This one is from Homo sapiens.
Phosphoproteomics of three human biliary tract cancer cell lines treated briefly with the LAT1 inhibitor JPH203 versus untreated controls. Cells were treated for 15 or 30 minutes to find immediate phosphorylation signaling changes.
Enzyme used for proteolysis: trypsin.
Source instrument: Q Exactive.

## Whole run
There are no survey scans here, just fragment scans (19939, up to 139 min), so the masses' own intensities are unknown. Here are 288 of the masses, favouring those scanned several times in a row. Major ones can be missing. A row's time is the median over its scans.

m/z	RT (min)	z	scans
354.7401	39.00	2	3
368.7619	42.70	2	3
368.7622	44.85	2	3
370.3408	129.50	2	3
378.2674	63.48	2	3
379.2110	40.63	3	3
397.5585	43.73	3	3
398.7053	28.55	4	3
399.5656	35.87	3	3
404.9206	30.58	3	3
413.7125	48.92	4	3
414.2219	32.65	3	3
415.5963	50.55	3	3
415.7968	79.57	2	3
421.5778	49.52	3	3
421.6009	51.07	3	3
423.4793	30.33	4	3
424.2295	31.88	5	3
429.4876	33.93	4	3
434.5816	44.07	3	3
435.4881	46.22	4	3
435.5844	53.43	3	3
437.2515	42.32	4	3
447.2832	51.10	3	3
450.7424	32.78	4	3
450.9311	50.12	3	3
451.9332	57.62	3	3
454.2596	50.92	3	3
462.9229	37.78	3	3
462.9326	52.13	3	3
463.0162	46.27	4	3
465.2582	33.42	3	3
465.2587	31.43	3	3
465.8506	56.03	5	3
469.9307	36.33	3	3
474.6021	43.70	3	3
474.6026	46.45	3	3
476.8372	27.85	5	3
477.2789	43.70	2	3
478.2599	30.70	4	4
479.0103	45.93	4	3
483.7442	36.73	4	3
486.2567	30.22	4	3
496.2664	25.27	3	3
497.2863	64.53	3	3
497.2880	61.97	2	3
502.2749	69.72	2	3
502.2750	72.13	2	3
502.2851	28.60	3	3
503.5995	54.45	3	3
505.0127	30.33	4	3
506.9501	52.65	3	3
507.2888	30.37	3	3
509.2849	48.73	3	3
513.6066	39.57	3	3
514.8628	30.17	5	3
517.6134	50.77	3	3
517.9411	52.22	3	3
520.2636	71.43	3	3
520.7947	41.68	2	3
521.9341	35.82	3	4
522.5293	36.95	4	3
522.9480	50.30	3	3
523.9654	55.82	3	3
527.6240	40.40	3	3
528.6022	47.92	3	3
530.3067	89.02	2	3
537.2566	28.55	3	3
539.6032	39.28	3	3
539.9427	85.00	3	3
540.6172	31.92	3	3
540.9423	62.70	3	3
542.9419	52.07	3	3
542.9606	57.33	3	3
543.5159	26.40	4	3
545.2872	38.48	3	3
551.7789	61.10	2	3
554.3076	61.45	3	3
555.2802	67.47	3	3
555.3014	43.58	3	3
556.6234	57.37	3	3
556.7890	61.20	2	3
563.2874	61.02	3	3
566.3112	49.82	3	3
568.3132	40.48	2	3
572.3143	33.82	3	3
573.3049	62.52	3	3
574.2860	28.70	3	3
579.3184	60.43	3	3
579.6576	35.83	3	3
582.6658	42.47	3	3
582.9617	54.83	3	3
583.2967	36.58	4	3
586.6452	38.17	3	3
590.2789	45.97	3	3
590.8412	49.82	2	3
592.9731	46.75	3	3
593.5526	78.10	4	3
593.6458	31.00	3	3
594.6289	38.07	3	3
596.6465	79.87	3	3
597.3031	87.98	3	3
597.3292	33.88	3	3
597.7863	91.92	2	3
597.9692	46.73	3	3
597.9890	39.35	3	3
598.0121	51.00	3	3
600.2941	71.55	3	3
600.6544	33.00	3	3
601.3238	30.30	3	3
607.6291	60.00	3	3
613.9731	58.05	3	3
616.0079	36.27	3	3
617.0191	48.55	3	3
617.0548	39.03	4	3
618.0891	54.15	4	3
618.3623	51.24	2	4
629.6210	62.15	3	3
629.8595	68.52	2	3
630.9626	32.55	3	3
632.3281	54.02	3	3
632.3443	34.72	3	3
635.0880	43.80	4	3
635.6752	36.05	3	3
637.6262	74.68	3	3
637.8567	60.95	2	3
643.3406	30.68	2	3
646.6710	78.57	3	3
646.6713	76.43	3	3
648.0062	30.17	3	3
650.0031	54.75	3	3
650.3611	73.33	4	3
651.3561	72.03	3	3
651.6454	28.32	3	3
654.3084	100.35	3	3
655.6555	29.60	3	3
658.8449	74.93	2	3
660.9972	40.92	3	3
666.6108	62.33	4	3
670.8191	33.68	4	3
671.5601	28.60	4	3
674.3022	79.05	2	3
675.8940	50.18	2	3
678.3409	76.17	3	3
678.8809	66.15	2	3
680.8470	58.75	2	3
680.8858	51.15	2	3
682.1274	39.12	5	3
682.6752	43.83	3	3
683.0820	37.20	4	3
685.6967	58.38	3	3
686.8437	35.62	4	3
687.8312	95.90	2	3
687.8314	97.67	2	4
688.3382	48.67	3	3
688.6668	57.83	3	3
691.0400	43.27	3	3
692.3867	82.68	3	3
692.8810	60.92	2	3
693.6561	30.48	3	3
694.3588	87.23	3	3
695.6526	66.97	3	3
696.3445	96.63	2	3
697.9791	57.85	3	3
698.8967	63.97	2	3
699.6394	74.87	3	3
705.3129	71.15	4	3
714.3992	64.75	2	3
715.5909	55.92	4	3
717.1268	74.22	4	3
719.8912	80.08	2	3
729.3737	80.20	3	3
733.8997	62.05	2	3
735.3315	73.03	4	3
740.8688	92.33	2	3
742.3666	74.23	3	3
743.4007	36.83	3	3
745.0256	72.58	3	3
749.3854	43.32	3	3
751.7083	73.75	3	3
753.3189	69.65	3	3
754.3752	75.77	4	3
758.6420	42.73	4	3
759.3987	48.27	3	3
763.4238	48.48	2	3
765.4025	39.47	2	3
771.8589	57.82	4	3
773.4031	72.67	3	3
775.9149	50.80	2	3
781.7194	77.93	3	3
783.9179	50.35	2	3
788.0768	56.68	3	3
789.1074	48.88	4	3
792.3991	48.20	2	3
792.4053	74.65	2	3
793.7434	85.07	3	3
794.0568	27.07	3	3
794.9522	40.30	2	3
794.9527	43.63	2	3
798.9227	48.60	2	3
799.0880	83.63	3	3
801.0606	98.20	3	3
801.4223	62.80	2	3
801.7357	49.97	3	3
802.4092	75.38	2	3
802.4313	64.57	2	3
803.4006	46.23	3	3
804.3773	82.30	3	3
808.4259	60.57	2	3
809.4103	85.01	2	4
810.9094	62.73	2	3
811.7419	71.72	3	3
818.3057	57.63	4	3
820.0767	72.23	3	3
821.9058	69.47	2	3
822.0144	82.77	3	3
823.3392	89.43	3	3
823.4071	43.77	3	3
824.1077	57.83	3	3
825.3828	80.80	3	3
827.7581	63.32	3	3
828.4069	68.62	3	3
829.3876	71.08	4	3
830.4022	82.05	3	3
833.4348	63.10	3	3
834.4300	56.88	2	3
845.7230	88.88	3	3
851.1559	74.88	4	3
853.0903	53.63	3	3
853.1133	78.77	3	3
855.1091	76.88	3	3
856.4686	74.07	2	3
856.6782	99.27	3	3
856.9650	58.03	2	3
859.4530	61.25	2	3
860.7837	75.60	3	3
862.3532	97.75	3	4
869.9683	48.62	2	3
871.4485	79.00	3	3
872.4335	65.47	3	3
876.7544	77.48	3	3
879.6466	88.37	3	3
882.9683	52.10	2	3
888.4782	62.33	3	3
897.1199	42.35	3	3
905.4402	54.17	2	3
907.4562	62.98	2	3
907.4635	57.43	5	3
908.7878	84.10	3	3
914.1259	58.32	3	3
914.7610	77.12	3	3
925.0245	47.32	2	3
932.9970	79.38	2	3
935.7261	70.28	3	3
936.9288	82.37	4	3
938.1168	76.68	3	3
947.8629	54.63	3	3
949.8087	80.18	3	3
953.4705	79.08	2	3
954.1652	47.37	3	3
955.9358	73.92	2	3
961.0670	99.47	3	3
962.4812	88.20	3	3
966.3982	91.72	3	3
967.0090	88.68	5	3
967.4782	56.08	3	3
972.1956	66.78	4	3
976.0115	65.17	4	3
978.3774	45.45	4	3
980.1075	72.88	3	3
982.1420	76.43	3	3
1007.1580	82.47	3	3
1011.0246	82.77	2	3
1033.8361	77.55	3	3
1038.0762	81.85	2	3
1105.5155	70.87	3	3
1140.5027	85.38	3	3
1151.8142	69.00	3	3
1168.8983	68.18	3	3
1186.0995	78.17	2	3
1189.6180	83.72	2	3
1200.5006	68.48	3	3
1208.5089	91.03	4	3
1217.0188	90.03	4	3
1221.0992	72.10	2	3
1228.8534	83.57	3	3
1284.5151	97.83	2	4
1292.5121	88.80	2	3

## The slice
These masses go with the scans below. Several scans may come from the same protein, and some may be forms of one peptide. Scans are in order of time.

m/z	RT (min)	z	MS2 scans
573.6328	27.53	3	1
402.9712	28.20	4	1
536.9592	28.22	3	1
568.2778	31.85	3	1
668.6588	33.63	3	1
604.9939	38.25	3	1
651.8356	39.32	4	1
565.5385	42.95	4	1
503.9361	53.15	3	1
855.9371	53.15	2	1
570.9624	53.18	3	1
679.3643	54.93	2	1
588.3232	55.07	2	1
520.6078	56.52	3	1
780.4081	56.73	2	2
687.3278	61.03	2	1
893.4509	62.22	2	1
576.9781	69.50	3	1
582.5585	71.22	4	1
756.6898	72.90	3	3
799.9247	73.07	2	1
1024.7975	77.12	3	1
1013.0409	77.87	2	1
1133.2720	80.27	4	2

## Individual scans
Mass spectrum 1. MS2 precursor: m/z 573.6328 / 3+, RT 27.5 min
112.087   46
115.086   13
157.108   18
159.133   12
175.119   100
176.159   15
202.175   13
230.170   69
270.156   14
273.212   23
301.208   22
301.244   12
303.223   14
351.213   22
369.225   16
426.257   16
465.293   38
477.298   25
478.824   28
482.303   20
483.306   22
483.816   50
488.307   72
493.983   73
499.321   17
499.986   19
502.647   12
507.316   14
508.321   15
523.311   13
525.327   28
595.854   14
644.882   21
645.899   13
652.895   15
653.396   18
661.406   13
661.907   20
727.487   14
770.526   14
Hits: not identified

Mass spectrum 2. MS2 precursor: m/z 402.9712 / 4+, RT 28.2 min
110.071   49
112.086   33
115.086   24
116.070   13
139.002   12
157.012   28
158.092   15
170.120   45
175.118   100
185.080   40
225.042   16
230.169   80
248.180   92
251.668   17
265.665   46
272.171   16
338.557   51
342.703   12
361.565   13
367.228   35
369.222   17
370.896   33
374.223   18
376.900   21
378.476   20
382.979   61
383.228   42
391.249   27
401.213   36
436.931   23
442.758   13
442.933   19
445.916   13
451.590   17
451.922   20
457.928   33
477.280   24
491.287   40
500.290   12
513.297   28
Hits:
1) (tmt)-GSRPGK(tmt)S(ph)PER (confidence 0.99)
Protein: Nuclear receptor corepressor 1 (NCOR1, O75376)
Fragment annotation: imm R-17 = 112.09; y1-17 = 158.09; y1 = 175.12; whole tag = 230.17; b3^2+ = 265.67; b5^2+ = 342.70; b2 = 374.22; prec-98^4+ = 378.48; y3 = 401.21; y6-98^2+ = 442.76; y7-98^2+ = 491.29; b3-17 = 513.30

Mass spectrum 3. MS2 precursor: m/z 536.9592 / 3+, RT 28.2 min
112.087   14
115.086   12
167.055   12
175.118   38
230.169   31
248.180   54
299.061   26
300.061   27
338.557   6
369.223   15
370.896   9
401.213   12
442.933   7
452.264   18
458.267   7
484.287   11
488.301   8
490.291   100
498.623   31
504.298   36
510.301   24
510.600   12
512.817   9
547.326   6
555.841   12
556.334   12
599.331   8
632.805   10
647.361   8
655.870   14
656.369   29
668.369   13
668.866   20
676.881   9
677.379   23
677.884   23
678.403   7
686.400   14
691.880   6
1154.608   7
Hits:
1) (tmt)-GSRPGK(tmt)S(ph)PER (confidence 0.50)
2) (tmt)-GS(ph)RPGK(tmt)SPER (confidence 0.05)
3) something unlisted (confidence 0.45)
Localization is not certain.
Protein: Nuclear receptor corepressor 1 (NCOR1, O75376), if the peptide is right
Fragment annotation (top candidate): imm R-17 = 112.09; y1 = 175.12; whole tag = 230.17; y3 = 401.21; prec-98^3+ = 504.30; b6-17^2+ = 512.82; b7-98^2+ = 555.84

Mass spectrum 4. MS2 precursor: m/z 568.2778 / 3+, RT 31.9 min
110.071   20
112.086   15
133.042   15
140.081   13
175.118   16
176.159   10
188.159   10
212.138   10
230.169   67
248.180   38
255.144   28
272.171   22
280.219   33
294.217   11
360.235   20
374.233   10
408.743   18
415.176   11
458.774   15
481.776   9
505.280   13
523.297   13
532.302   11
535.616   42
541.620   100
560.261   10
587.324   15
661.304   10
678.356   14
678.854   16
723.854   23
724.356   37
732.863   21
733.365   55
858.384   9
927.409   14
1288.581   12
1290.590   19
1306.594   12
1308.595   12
Hits:
1) (tmt)-K(tmt)C(cam)S(ph)QTQC(cam)PR (confidence 0.85)
2) (tmt)-K(tmt)C(cam)SQT(ph)QC(cam)PR (confidence 0.10)
Localization is not certain.
Protein: Protein PML (PML, P29590)
Fragment annotation (top candidate): imm R-17 = 112.09; imm C(cam) = 133.04; y1 = 175.12; whole tag = 230.17; y2-17 = 255.14; y2 = 272.17; b1^2+ = 294.22; b2^2+ = 374.23; b3-98^2+ = 408.74; y3-17 = 415.18; b5-98^2+ = 523.30; prec-98^3+ = 535.62; y4 = 560.26; b6-98^2+ = 587.32; y5 = 661.30; y7-98 = 858.38

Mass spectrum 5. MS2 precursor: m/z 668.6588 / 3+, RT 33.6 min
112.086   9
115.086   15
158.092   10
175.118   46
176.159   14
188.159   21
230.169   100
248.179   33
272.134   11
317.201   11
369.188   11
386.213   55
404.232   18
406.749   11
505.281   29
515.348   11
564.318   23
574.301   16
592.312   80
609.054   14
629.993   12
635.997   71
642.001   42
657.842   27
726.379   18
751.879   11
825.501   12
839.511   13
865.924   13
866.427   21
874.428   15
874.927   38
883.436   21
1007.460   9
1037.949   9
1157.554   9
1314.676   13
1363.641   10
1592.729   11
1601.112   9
Hits:
1) (tmt)-SSTSPC(cam)GTSK(tmt)S(ph)PNR (confidence 0.98)
Protein: Nuclear receptor corepressor 1 (NCOR1, O75376)
Fragment annotation: imm R-17 = 112.09; y1-17 = 158.09; y1 = 175.12; whole tag = 230.17; y2-17 = 272.13; b1 = 317.20; y3-17 = 369.19; y3 = 386.21; b2 = 404.23; y5-98^2+ = 406.75; b3 = 505.28; a4 = 564.32; b4-18 = 574.30; b4 = 592.31; prec-98^3+ = 636.00; y10-98^2+ = 657.84; b10^2+ = 726.38; y12-98^2+ = 751.88; b8 = 1007.46; y10-98 = 1314.68

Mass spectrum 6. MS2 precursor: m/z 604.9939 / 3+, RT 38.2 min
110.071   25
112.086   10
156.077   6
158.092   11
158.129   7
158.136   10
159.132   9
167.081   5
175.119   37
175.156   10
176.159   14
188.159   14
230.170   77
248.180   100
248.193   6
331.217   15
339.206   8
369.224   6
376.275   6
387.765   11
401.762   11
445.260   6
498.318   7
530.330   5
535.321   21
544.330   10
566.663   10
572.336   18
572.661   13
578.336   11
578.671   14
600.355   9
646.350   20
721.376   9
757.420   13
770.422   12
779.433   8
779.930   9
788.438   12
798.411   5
Hits:
1) (tmt)-TNK(tmt)PST(ph)PTTATR (confidence 0.75)
2) (tmt)-TNK(tmt)PS(ph)TPTTATR (confidence 0.10)
Localization is not certain.
Protein: Spastin (SPAST, Q9UBP0)
Fragment annotation (top candidate): imm R-17 = 112.09; y1-17 = 158.09; y1 = 175.12; whole tag = 230.17; b1 = 331.22; b3^2+ = 401.76; b2 = 445.26; b6-98^2+ = 535.32; prec-98^3+ = 572.34; y6 = 646.35

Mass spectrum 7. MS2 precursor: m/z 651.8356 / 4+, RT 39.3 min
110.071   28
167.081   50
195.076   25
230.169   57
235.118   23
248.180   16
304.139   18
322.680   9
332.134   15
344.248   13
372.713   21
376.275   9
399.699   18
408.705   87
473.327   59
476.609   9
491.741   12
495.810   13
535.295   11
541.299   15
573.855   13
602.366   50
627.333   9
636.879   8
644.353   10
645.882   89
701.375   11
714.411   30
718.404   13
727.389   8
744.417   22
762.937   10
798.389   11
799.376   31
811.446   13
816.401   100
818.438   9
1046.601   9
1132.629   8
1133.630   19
Hits:
1) (tmt)-REEGDPS(ph)PHSGGVC(cam)K(tmt)PK(tmt) (confidence 0.99)
Protein: Nuclear receptor corepressor 1 (NCOR1, O75376)
Fragment annotation: imm H = 110.07; whole tag = 230.17; PH internal = 235.12; b3^2+ = 322.68; y1 = 376.28; b5-18^2+ = 399.70; b5^2+ = 408.71; y2 = 473.33; y9^3+ = 476.61; b7-98^2+ = 491.74; y4^2+ = 495.81; y6^2+ = 573.86; y7^2+ = 602.37; prec-98^4+ = 627.33; y8-18^2+ = 636.88; b3 = 644.35; y8^2+ = 645.88; b4 = 701.38; y9^2+ = 714.41; y10^2+ = 762.94; b5-18 = 798.39; b5-17 = 799.38; b5 = 816.40

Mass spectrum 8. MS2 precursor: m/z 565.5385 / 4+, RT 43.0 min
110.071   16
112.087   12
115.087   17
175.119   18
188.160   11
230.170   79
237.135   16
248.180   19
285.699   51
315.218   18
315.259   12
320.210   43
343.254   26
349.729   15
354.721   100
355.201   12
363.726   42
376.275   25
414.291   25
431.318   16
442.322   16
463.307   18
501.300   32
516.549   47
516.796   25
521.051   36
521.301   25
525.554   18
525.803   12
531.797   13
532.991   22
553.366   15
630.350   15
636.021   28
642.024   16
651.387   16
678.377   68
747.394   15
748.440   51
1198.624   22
Hits:
1) (tmt)-LARS(ph)S(ph)PEQPRPSTSK(tmt) (confidence 0.99)
Protein: Protein PML (PML, P29590)
Fragment annotation: imm R-17 = 112.09; whole tag = 230.17; b3^2+ = 285.70; a1 = 315.26; b4-98^2+ = 320.21; b1 = 343.25; y1 = 376.28; b2 = 414.29; y2 = 463.31; y7^2+ = 501.30; b3-17 = 553.37; y4 = 651.39; y10^2+ = 678.38; y5 = 748.44

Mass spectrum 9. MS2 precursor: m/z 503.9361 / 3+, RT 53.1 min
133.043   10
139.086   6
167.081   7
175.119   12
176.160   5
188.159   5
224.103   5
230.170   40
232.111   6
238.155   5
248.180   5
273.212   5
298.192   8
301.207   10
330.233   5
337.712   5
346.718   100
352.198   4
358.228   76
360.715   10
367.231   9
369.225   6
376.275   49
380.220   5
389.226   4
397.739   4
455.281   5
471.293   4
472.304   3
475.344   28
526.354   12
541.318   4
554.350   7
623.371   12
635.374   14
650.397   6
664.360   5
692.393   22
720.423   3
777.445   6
Hits:
1) (tmt)-AGPVS(ph)PGC(cam)VK(tmt) (confidence 0.99)
Protein: Protein mono-ADP-ribosyltransferase PARP10 (PARP10, Q53GL7)
Fragment annotation: imm C(cam) = 133.04; whole tag = 230.17; a1 = 273.21; b1 = 301.21; a2 = 330.23; b2 = 358.23; y1 = 376.28; b3 = 455.28; y2 = 475.34; a4 = 526.35; b4 = 554.35; b5-98 = 623.37; y3 = 635.37; y4 = 692.39; b6-98 = 720.42; b7-98 = 777.45

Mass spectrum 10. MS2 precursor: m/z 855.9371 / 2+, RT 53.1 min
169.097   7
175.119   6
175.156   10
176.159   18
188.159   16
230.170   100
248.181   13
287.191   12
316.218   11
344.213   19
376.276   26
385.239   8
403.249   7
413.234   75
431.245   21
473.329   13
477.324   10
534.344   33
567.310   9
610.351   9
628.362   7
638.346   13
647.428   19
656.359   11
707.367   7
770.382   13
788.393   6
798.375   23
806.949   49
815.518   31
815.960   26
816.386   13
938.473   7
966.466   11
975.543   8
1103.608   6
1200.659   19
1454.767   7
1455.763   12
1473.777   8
Hits:
1) (tmt)-GGS(ph)PGAC(cam)PALGTK(tmt) (confidence 0.99)
Protein: Reticulon-3 (RTN3, O95197)
Fragment annotation: PA internal = 169.10; whole tag = 230.17; b1 = 287.19; a2 = 316.22; b2 = 344.21; y1 = 376.28; b3-98 = 413.23; y2 = 477.32; y3 = 534.34; b5-98 = 567.31; b6-98 = 638.35; y4 = 647.43; b7-98 = 798.38; prec-98^2+ = 806.95; y6 = 815.52; b9-98 = 966.47; y7 = 975.54; y9 = 1103.61; y10 = 1200.66

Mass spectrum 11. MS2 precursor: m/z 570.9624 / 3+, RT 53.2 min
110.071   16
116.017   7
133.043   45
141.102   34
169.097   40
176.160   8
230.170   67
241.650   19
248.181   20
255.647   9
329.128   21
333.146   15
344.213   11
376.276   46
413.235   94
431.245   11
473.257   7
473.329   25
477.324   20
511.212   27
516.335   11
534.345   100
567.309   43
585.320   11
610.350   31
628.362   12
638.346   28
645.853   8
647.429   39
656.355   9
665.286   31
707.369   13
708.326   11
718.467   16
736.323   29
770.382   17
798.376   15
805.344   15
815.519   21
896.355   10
Same neutral mass as scan 10, at another charge and at about the same time. Shared peaks include scan 10's b2, y1, y2, y3, y4 and y6.
Hits:
1) (tmt)-GGS(ph)PGAC(cam)PALGTK(tmt) (confidence 0.99)
Protein: Reticulon-3 (RTN3, O95197)
Fragment annotation: imm C(cam) = 133.04; PA-28 internal = 141.10; PA internal = 169.10; whole tag = 230.17; AC(cam)P internal = 329.13; b2 = 344.21; y1 = 376.28; b3-98 = 413.24; y2 = 477.32; b3 = 511.21; y3-18 = 516.34; y3 = 534.35; b5-98 = 567.31; b6-98 = 638.35; y4 = 647.43; b5 = 665.29; a6 = 708.33; y5 = 718.47; b6 = 736.32; b7-98 = 798.38; y6 = 815.52; b7 = 896.36

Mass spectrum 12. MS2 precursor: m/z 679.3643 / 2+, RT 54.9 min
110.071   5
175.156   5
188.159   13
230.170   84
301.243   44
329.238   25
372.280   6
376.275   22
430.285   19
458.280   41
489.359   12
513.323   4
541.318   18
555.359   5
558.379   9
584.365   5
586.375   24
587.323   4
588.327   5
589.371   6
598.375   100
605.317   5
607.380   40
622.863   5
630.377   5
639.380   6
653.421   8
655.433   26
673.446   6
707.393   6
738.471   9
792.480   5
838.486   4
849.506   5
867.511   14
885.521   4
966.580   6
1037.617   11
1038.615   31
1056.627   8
Hits:
1) (tmt)-VEM(ox)PS(ph)LK(tmt) (confidence 0.99)
Protein: Protein AHNAK2 (AHNAK2, Q8IVF2)
Fragment annotation: whole tag = 230.17; a1 = 301.24; b1 = 329.24; y1 = 376.28; a2 = 430.29; b2 = 458.28; y2 = 489.36; b3-64 = 541.32; y3-98 = 558.38; b3 = 605.32; prec-98^2+ = 630.38; y4-98 = 655.43

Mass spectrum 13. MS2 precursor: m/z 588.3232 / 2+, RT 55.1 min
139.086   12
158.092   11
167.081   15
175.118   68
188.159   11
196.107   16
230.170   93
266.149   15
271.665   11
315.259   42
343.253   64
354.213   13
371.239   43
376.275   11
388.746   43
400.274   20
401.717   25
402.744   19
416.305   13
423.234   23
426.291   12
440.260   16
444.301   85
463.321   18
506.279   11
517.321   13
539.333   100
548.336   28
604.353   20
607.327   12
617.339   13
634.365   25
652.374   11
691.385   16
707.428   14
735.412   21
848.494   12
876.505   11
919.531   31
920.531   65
Hits:
1) (tmt)-LTPPS(ph)PVR (confidence 0.99)
Protein: Protein phosphatase 1 regulatory subunit 35 (PPP1R35, Q8TAP8)
Fragment annotation: y1-17 = 158.09; y1 = 175.12; whole tag = 230.17; a1 = 315.26; b1 = 343.25; y3-17 = 354.21; y3 = 371.24; a2 = 416.31; b2-18 = 426.29; y4-98 = 440.26; b2 = 444.30; prec-98^2+ = 539.33; y6-98 = 634.37; b5-98 = 707.43; y7-98 = 735.41

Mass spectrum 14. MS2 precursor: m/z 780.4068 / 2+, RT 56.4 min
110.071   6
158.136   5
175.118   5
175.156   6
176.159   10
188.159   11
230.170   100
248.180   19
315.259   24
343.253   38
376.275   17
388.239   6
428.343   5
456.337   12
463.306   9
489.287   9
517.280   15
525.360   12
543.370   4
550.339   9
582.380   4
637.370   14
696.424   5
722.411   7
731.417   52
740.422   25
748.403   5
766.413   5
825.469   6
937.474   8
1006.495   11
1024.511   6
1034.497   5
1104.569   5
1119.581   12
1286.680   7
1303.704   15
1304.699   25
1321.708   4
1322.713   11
Hits:
1) (tmt)-LLS(ph)GNESSSK(tmt) (confidence 0.99)
Protein: Protein FAM133A (FAM133A, Q8N9E0)
Fragment annotation: whole tag = 230.17; a1 = 315.26; b1 = 343.25; y1 = 376.28; a2 = 428.34; b2 = 456.34; y2 = 463.31; b3-98 = 525.36; y3 = 550.34; b4-98 = 582.38; y4 = 637.37; b5-98 = 696.42; prec-98^2+ = 731.42; y5-18 = 748.40; y5 = 766.41; b6-98 = 825.47; y7 = 937.47; y8-98 = 1006.50; y9-98 = 1119.58

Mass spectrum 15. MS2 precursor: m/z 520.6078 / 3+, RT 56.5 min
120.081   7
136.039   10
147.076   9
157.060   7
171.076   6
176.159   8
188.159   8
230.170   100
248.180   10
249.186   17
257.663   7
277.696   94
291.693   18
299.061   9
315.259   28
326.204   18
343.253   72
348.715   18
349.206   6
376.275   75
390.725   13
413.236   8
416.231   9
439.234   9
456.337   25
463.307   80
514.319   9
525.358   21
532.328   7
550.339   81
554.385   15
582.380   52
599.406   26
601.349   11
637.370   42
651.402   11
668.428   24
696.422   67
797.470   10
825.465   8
Same neutral mass as scan 14, in a different charge state and at about the same time. Shared peaks include scan 14's b1, b2, y1, y2, y3 and y4.
Hits:
1) (tmt)-LLS(ph)GNESSSK(tmt) (confidence 0.99)
Protein: Protein FAM133A (FAM133A, Q8N9E0)
Fragment annotation: whole tag = 230.17; a1 = 315.26; b1 = 343.25; y1 = 376.28; b2 = 456.34; y2 = 463.31; b3-98 = 525.36; y3-18 = 532.33; y3 = 550.34; b4-98 = 582.38; y4 = 637.37; b5-98 = 696.42; b6-98 = 825.47

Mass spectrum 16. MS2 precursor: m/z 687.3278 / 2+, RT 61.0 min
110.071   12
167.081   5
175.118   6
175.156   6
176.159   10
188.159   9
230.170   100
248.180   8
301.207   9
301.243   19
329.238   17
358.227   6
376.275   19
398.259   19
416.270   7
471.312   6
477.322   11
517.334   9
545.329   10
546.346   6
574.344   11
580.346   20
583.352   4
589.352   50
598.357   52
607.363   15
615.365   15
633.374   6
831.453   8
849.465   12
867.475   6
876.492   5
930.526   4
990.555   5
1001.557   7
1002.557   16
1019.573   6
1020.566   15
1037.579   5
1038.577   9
Hits:
1) (tmt)-VS(ph)FSS(ph)TK(tmt) (confidence 0.70)
2) (tmt)-VS(ph)FS(ph)STK(tmt) (confidence 0.15)
3) (tmt)-VSFS(ph)S(ph)TK(tmt) (confidence 0.05)
Localization is not certain.
Protein: Protein AHNAK2 (AHNAK2, Q8IVF2)
Fragment annotation (top candidate): whole tag = 230.17; a1 = 301.24; b1 = 329.24; y1 = 376.28; b2-98 = 398.26; y2 = 477.32; b3-98 = 545.33; y3-98 = 546.35; y4-98 = 633.37

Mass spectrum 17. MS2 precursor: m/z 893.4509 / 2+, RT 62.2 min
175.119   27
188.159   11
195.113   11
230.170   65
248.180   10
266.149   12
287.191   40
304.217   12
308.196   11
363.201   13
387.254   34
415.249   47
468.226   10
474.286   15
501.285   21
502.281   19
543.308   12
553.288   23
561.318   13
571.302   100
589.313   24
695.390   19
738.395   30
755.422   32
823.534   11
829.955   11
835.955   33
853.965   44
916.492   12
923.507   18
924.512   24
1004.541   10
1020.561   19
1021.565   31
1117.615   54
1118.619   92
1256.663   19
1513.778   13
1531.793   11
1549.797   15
Hits:
1) (tmt)-GQSS(ph)PPPAPPIC(cam)LR (confidence 0.99)
Protein: WD repeat-containing protein 62 (WDR62, O43379)
Fragment annotation: y1 = 175.12; PP internal = 195.11; whole tag = 230.17; PPA internal = 266.15; b1 = 287.19; PPI internal = 308.20; PPPA internal = 363.20; a2 = 387.25; b2 = 415.25; PPIC(cam) internal = 468.23; a3 = 474.29; b3 = 502.28; y4-18 = 543.31; y4 = 561.32; b4-98 = 571.30; y6-17 = 738.40; y6 = 755.42; y8 = 923.51; y9 = 1020.56; y10 = 1117.62

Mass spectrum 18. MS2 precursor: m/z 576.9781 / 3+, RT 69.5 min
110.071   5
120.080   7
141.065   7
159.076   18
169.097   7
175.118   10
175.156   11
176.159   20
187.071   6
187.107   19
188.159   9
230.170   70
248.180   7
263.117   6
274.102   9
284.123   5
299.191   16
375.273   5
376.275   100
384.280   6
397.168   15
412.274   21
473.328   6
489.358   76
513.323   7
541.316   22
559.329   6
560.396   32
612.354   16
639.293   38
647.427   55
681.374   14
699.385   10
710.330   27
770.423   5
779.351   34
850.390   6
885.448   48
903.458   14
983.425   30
Hits:
1) (tmt)-S(ph)IEASADVSALK(tmt) (confidence 0.99)
Protein: Protein AHNAK2 (AHNAK2, Q8IVF2)
Fragment annotation: AS-18 internal = 141.07; AS internal = 159.08; VS-18 internal = 169.10; AD internal = 187.07; VS internal = 187.11; whole tag = 230.17; SAD internal = 274.10; y1 = 376.28; b1 = 397.17; b2-98 = 412.27; y2 = 489.36; b3-98 = 541.32; y3 = 560.40; b4-98 = 612.35; b3 = 639.29; y4 = 647.43; b5-98 = 699.39; b4 = 710.33; b6-98 = 770.42; b5-18 = 779.35; b6-18 = 850.39; b7-98 = 885.45; b7 = 983.43

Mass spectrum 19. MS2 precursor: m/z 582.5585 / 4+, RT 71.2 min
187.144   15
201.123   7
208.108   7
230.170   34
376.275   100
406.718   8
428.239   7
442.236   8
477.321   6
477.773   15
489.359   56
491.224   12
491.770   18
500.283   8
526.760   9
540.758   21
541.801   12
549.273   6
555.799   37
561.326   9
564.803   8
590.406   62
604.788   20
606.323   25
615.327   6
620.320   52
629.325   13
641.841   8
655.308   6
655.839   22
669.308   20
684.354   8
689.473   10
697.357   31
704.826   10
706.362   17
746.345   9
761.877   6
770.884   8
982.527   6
Hits:
1) (tmt)-MS(ph)RPEAVQEATEVTLK(tmt) (confidence 0.99)
Protein: Protein AHNAK2 (AHNAK2, Q8IVF2)
Fragment annotation: VT internal = 201.12; whole tag = 230.17; y1 = 376.28; b5-98^2+ = 406.72; b6-98^2+ = 442.24; y2 = 489.36; b6^2+ = 491.22; b7-98^2+ = 491.77; b7^2+ = 540.76; b8-98^2+ = 555.80; y3 = 590.41; b8^2+ = 604.79; b9-98^2+ = 620.32; b10-98^2+ = 655.84; b9^2+ = 669.31; y4 = 689.47; b10^2+ = 704.83; b11-98^2+ = 706.36; b11-18^2+ = 746.35; b12-98^2+ = 770.88; b7-98 = 982.53

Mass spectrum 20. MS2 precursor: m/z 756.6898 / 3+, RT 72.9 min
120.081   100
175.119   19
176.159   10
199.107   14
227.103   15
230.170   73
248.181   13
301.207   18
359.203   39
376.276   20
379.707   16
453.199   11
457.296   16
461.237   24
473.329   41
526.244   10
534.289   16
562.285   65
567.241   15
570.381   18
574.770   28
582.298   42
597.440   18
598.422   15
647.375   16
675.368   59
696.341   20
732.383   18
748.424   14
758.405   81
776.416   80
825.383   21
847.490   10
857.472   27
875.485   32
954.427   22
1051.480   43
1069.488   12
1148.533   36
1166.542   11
Hits:
1) (tmt)-AC(cam)TLTVFPPEENPGS(ph)PSR (confidence 0.98)
Protein: Kelch-like protein 9 (KLHL9, Q9P2J3)
Fragment annotation: imm F = 120.08; y1 = 175.12; PE-28 internal = 199.11; PE internal = 227.10; whole tag = 230.17; b1 = 301.21; y3 = 359.20; PPEE internal = 453.20; b2 = 461.24; y10-98^2+ = 526.24; a3 = 534.29; b3 = 562.29; PPEEN internal = 567.24; y11-98^2+ = 574.77; y6-98 = 582.30; a4 = 647.38; b4 = 675.37; y7-98 = 696.34; a5 = 748.42; b5-18 = 758.41; b5 = 776.42; y8-98 = 825.38; a6 = 847.49; b6-18 = 857.47; b6 = 875.49; y9-98 = 954.43; y10-98 = 1051.48; y11-98 = 1148.53

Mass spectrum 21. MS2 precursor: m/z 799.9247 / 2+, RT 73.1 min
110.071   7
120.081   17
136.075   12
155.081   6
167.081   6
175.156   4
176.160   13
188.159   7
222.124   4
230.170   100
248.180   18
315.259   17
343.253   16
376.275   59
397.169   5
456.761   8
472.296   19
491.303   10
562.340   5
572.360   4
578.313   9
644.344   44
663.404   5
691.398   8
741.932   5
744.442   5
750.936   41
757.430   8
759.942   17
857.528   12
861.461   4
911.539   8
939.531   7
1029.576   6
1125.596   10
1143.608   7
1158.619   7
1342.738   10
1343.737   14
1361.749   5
Hits:
1) (tmt)-LEGDLS(ph)LADK(tmt) (confidence 0.99)
Protein: Protein AHNAK2 (AHNAK2, Q8IVF2)
Fragment annotation: whole tag = 230.17; a1 = 315.26; b1 = 343.25; y1 = 376.28; b2 = 472.30; y2 = 491.30; y3 = 562.34; b4 = 644.34; y5-98 = 744.44; prec-98^2+ = 750.94; b5 = 757.43; y6-98 = 857.53; b7-98 = 939.53; y8-98 = 1029.58; b9-98 = 1125.60; y9-98 = 1158.62

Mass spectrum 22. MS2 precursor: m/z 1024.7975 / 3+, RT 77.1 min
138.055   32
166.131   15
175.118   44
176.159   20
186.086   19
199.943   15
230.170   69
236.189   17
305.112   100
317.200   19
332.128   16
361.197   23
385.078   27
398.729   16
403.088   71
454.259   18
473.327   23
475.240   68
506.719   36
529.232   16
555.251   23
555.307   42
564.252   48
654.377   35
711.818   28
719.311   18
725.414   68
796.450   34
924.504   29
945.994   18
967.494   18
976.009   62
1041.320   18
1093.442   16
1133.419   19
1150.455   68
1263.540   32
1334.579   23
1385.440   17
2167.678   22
Hits:
1) (tmt)-SHTVAAQLENY(ph)GM(ox)PFS(ph)RTEDGK(tmt) (confidence 0.35)
2) (tmt)-SHTVAAQLENYGM(ox)PFS(ph)RT(ph)EDGK(tmt) (confidence 0.30)
3) (tmt)-SHTVAAQLENY(ph)GM(ox)PFSRT(ph)EDGK(tmt) (confidence 0.25)
Localization is not certain.
Protein: Isoform 2 of Succinate dehydrogenase [ubiquinone] flavoprotein subunit, mitochondrial (SDHA, P31040-2)
Fragment annotation (top candidate): whole tag = 230.17; b1 = 317.20; b6^2+ = 398.73; b2 = 454.26; b3 = 555.31; b4 = 654.38; b5 = 725.41; b6 = 796.45; b7 = 924.50

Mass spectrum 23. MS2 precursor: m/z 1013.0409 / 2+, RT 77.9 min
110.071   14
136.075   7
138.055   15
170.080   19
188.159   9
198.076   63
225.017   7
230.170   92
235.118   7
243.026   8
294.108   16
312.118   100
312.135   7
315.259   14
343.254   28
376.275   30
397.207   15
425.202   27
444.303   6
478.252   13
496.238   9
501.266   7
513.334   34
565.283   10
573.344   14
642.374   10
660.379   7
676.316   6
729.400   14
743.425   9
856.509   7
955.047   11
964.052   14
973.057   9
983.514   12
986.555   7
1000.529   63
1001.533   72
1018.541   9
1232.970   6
Hits:
1) (tmt)-ITESS(ph)LVEITEHK(tmt) at M+1 (confidence 0.95)
Protein: Protein SCAF11 (SCAF11, Q99590)
Fragment annotation: imm H = 110.07; whole tag = 230.17; a1 = 315.26; b1 = 343.25; y1 = 376.28; b2 = 444.30; y2 = 513.33; b3 = 573.34; y3 = 642.37; b4 = 660.38; b5-98 = 729.40; y4 = 743.43; y5 = 856.51

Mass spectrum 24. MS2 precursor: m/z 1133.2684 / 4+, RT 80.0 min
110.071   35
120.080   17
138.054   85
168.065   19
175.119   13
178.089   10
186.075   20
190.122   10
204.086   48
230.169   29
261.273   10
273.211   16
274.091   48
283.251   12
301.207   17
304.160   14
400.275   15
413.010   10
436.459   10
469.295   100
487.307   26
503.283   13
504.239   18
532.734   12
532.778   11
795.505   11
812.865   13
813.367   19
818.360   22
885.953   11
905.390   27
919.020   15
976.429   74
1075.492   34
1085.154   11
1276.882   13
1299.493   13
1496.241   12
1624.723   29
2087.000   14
Hits:
1) (tmt)-AVS(ph)PPHLDGPPS(ph)PRS(ph)PVIGSEVFLPNSNHVASGAGEAEER (confidence 0.45)
2) (tmt)-AVSPPHLDGPPS(ph)PRS(ph)PVIGS(ph)EVFLPNSNHVASGAGEAEER (confidence 0.15)
3) (tmt)-AVS(ph)PPHLDGPPSPRS(ph)PVIGS(ph)EVFLPNSNHVASGAGEAEER (confidence 0.10)
4) (tmt)-AVS(ph)PPHLDGPPS(ph)PRSPVIGS(ph)EVFLPNSNHVASGAGEAEER (confidence 0.10)
5) something unlisted (confidence 0.20)
Localization is not certain.
Protein: Protein PML (PML, P29590), if the peptide is right
Fragment annotation (top candidate): imm H = 110.07; imm F = 120.08; y1 = 175.12; whole tag = 230.17; a1 = 273.21; b1 = 301.21; y2 = 304.16; b2 = 400.28; b3-98 = 469.30; y4 = 504.24; y16^2+ = 812.87; y16^2+ isotope = 813.37; y8 = 818.36; y9 = 905.39; y10 = 976.43; y11 = 1075.49; y16 = 1624.72

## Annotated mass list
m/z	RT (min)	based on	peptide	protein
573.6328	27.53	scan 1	unlabelled	-
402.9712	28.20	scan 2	(tmt)-GSRPGK(tmt)S(ph)PER	NCOR1
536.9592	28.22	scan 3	(tmt)-GSRPGK(tmt)S(ph)PER (uncertain)	NCOR1, if the peptide is right
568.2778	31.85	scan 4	(tmt)-K(tmt)C(cam)S(ph)QTQC(cam)PR (site uncertain)	PML
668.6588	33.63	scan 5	(tmt)-SSTSPC(cam)GTSK(tmt)S(ph)PNR	NCOR1
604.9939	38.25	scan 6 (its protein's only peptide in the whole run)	(tmt)-TNK(tmt)PST(ph)PTTATR (site uncertain)	SPAST (rests on one peptide)
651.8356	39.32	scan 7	(tmt)-REEGDPS(ph)PHSGGVC(cam)K(tmt)PK(tmt)	NCOR1
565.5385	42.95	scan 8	(tmt)-LARS(ph)S(ph)PEQPRPSTSK(tmt)	PML
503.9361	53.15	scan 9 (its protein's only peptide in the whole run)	(tmt)-AGPVS(ph)PGC(cam)VK(tmt)	PARP10 (rests on one peptide)
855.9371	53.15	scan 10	(tmt)-GGS(ph)PGAC(cam)PALGTK(tmt)	RTN3
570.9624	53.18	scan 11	(tmt)-GGS(ph)PGAC(cam)PALGTK(tmt)	RTN3
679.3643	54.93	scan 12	(tmt)-VEM(ox)PS(ph)LK(tmt)	AHNAK2
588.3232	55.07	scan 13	(tmt)-LTPPS(ph)PVR	PPP1R35
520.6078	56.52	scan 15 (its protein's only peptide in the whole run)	(tmt)-LLS(ph)GNESSSK(tmt)	FAM133A (rests on one peptide)
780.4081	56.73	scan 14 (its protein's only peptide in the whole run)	(tmt)-LLS(ph)GNESSSK(tmt)	FAM133A (rests on one peptide)
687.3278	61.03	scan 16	(tmt)-VS(ph)FSS(ph)TK(tmt) (site uncertain)	AHNAK2
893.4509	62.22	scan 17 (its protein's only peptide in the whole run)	(tmt)-GQSS(ph)PPPAPPIC(cam)LR	WDR62 (rests on one peptide)
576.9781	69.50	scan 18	(tmt)-S(ph)IEASADVSALK(tmt)	AHNAK2
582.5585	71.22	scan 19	(tmt)-MS(ph)RPEAVQEATEVTLK(tmt)	AHNAK2
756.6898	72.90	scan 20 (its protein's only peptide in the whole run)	(tmt)-AC(cam)TLTVFPPEENPGS(ph)PSR	KLHL9 (rests on one peptide)
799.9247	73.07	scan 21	(tmt)-LEGDLS(ph)LADK(tmt)	AHNAK2
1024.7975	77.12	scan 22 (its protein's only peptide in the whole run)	(tmt)-SHTVAAQLENY(ph)GM(ox)PFS(ph)RTEDGK(tmt) (site uncertain)	SDHA (rests on one peptide)
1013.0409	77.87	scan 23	(tmt)-ITESS(ph)LVEITEHK(tmt) at M+1	SCAF11
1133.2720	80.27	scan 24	(tmt)-AVS(ph)PPHLDGPPS(ph)PRS(ph)PVIGSEVFLPNSNHVASGAGEAEER (only a guess)	PML, if the peptide is right

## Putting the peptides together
- Scans 2, 5 and 7: 3 peptides of Nuclear receptor corepressor 1 (NCOR1, O75376). These scans cover residues 989-1002, 2130-2139 and 2309-2325 of its 2440 residues. Scan 3 may belong here too.
- Scans 4 and 8: 2 peptides of Protein PML (PML, P29590). These scans cover residues 478-486 and 501-515 of its 882 residues. Scan 24 may belong here too.
- Scans 12, 16, 18, 19 and 21: 5 peptides of Protein AHNAK2 (AHNAK2, Q8IVF2). These scans cover residues 101-116, 815-824, 2074-2080, 2336-2347 and 4709-4715 of its 5795 residues.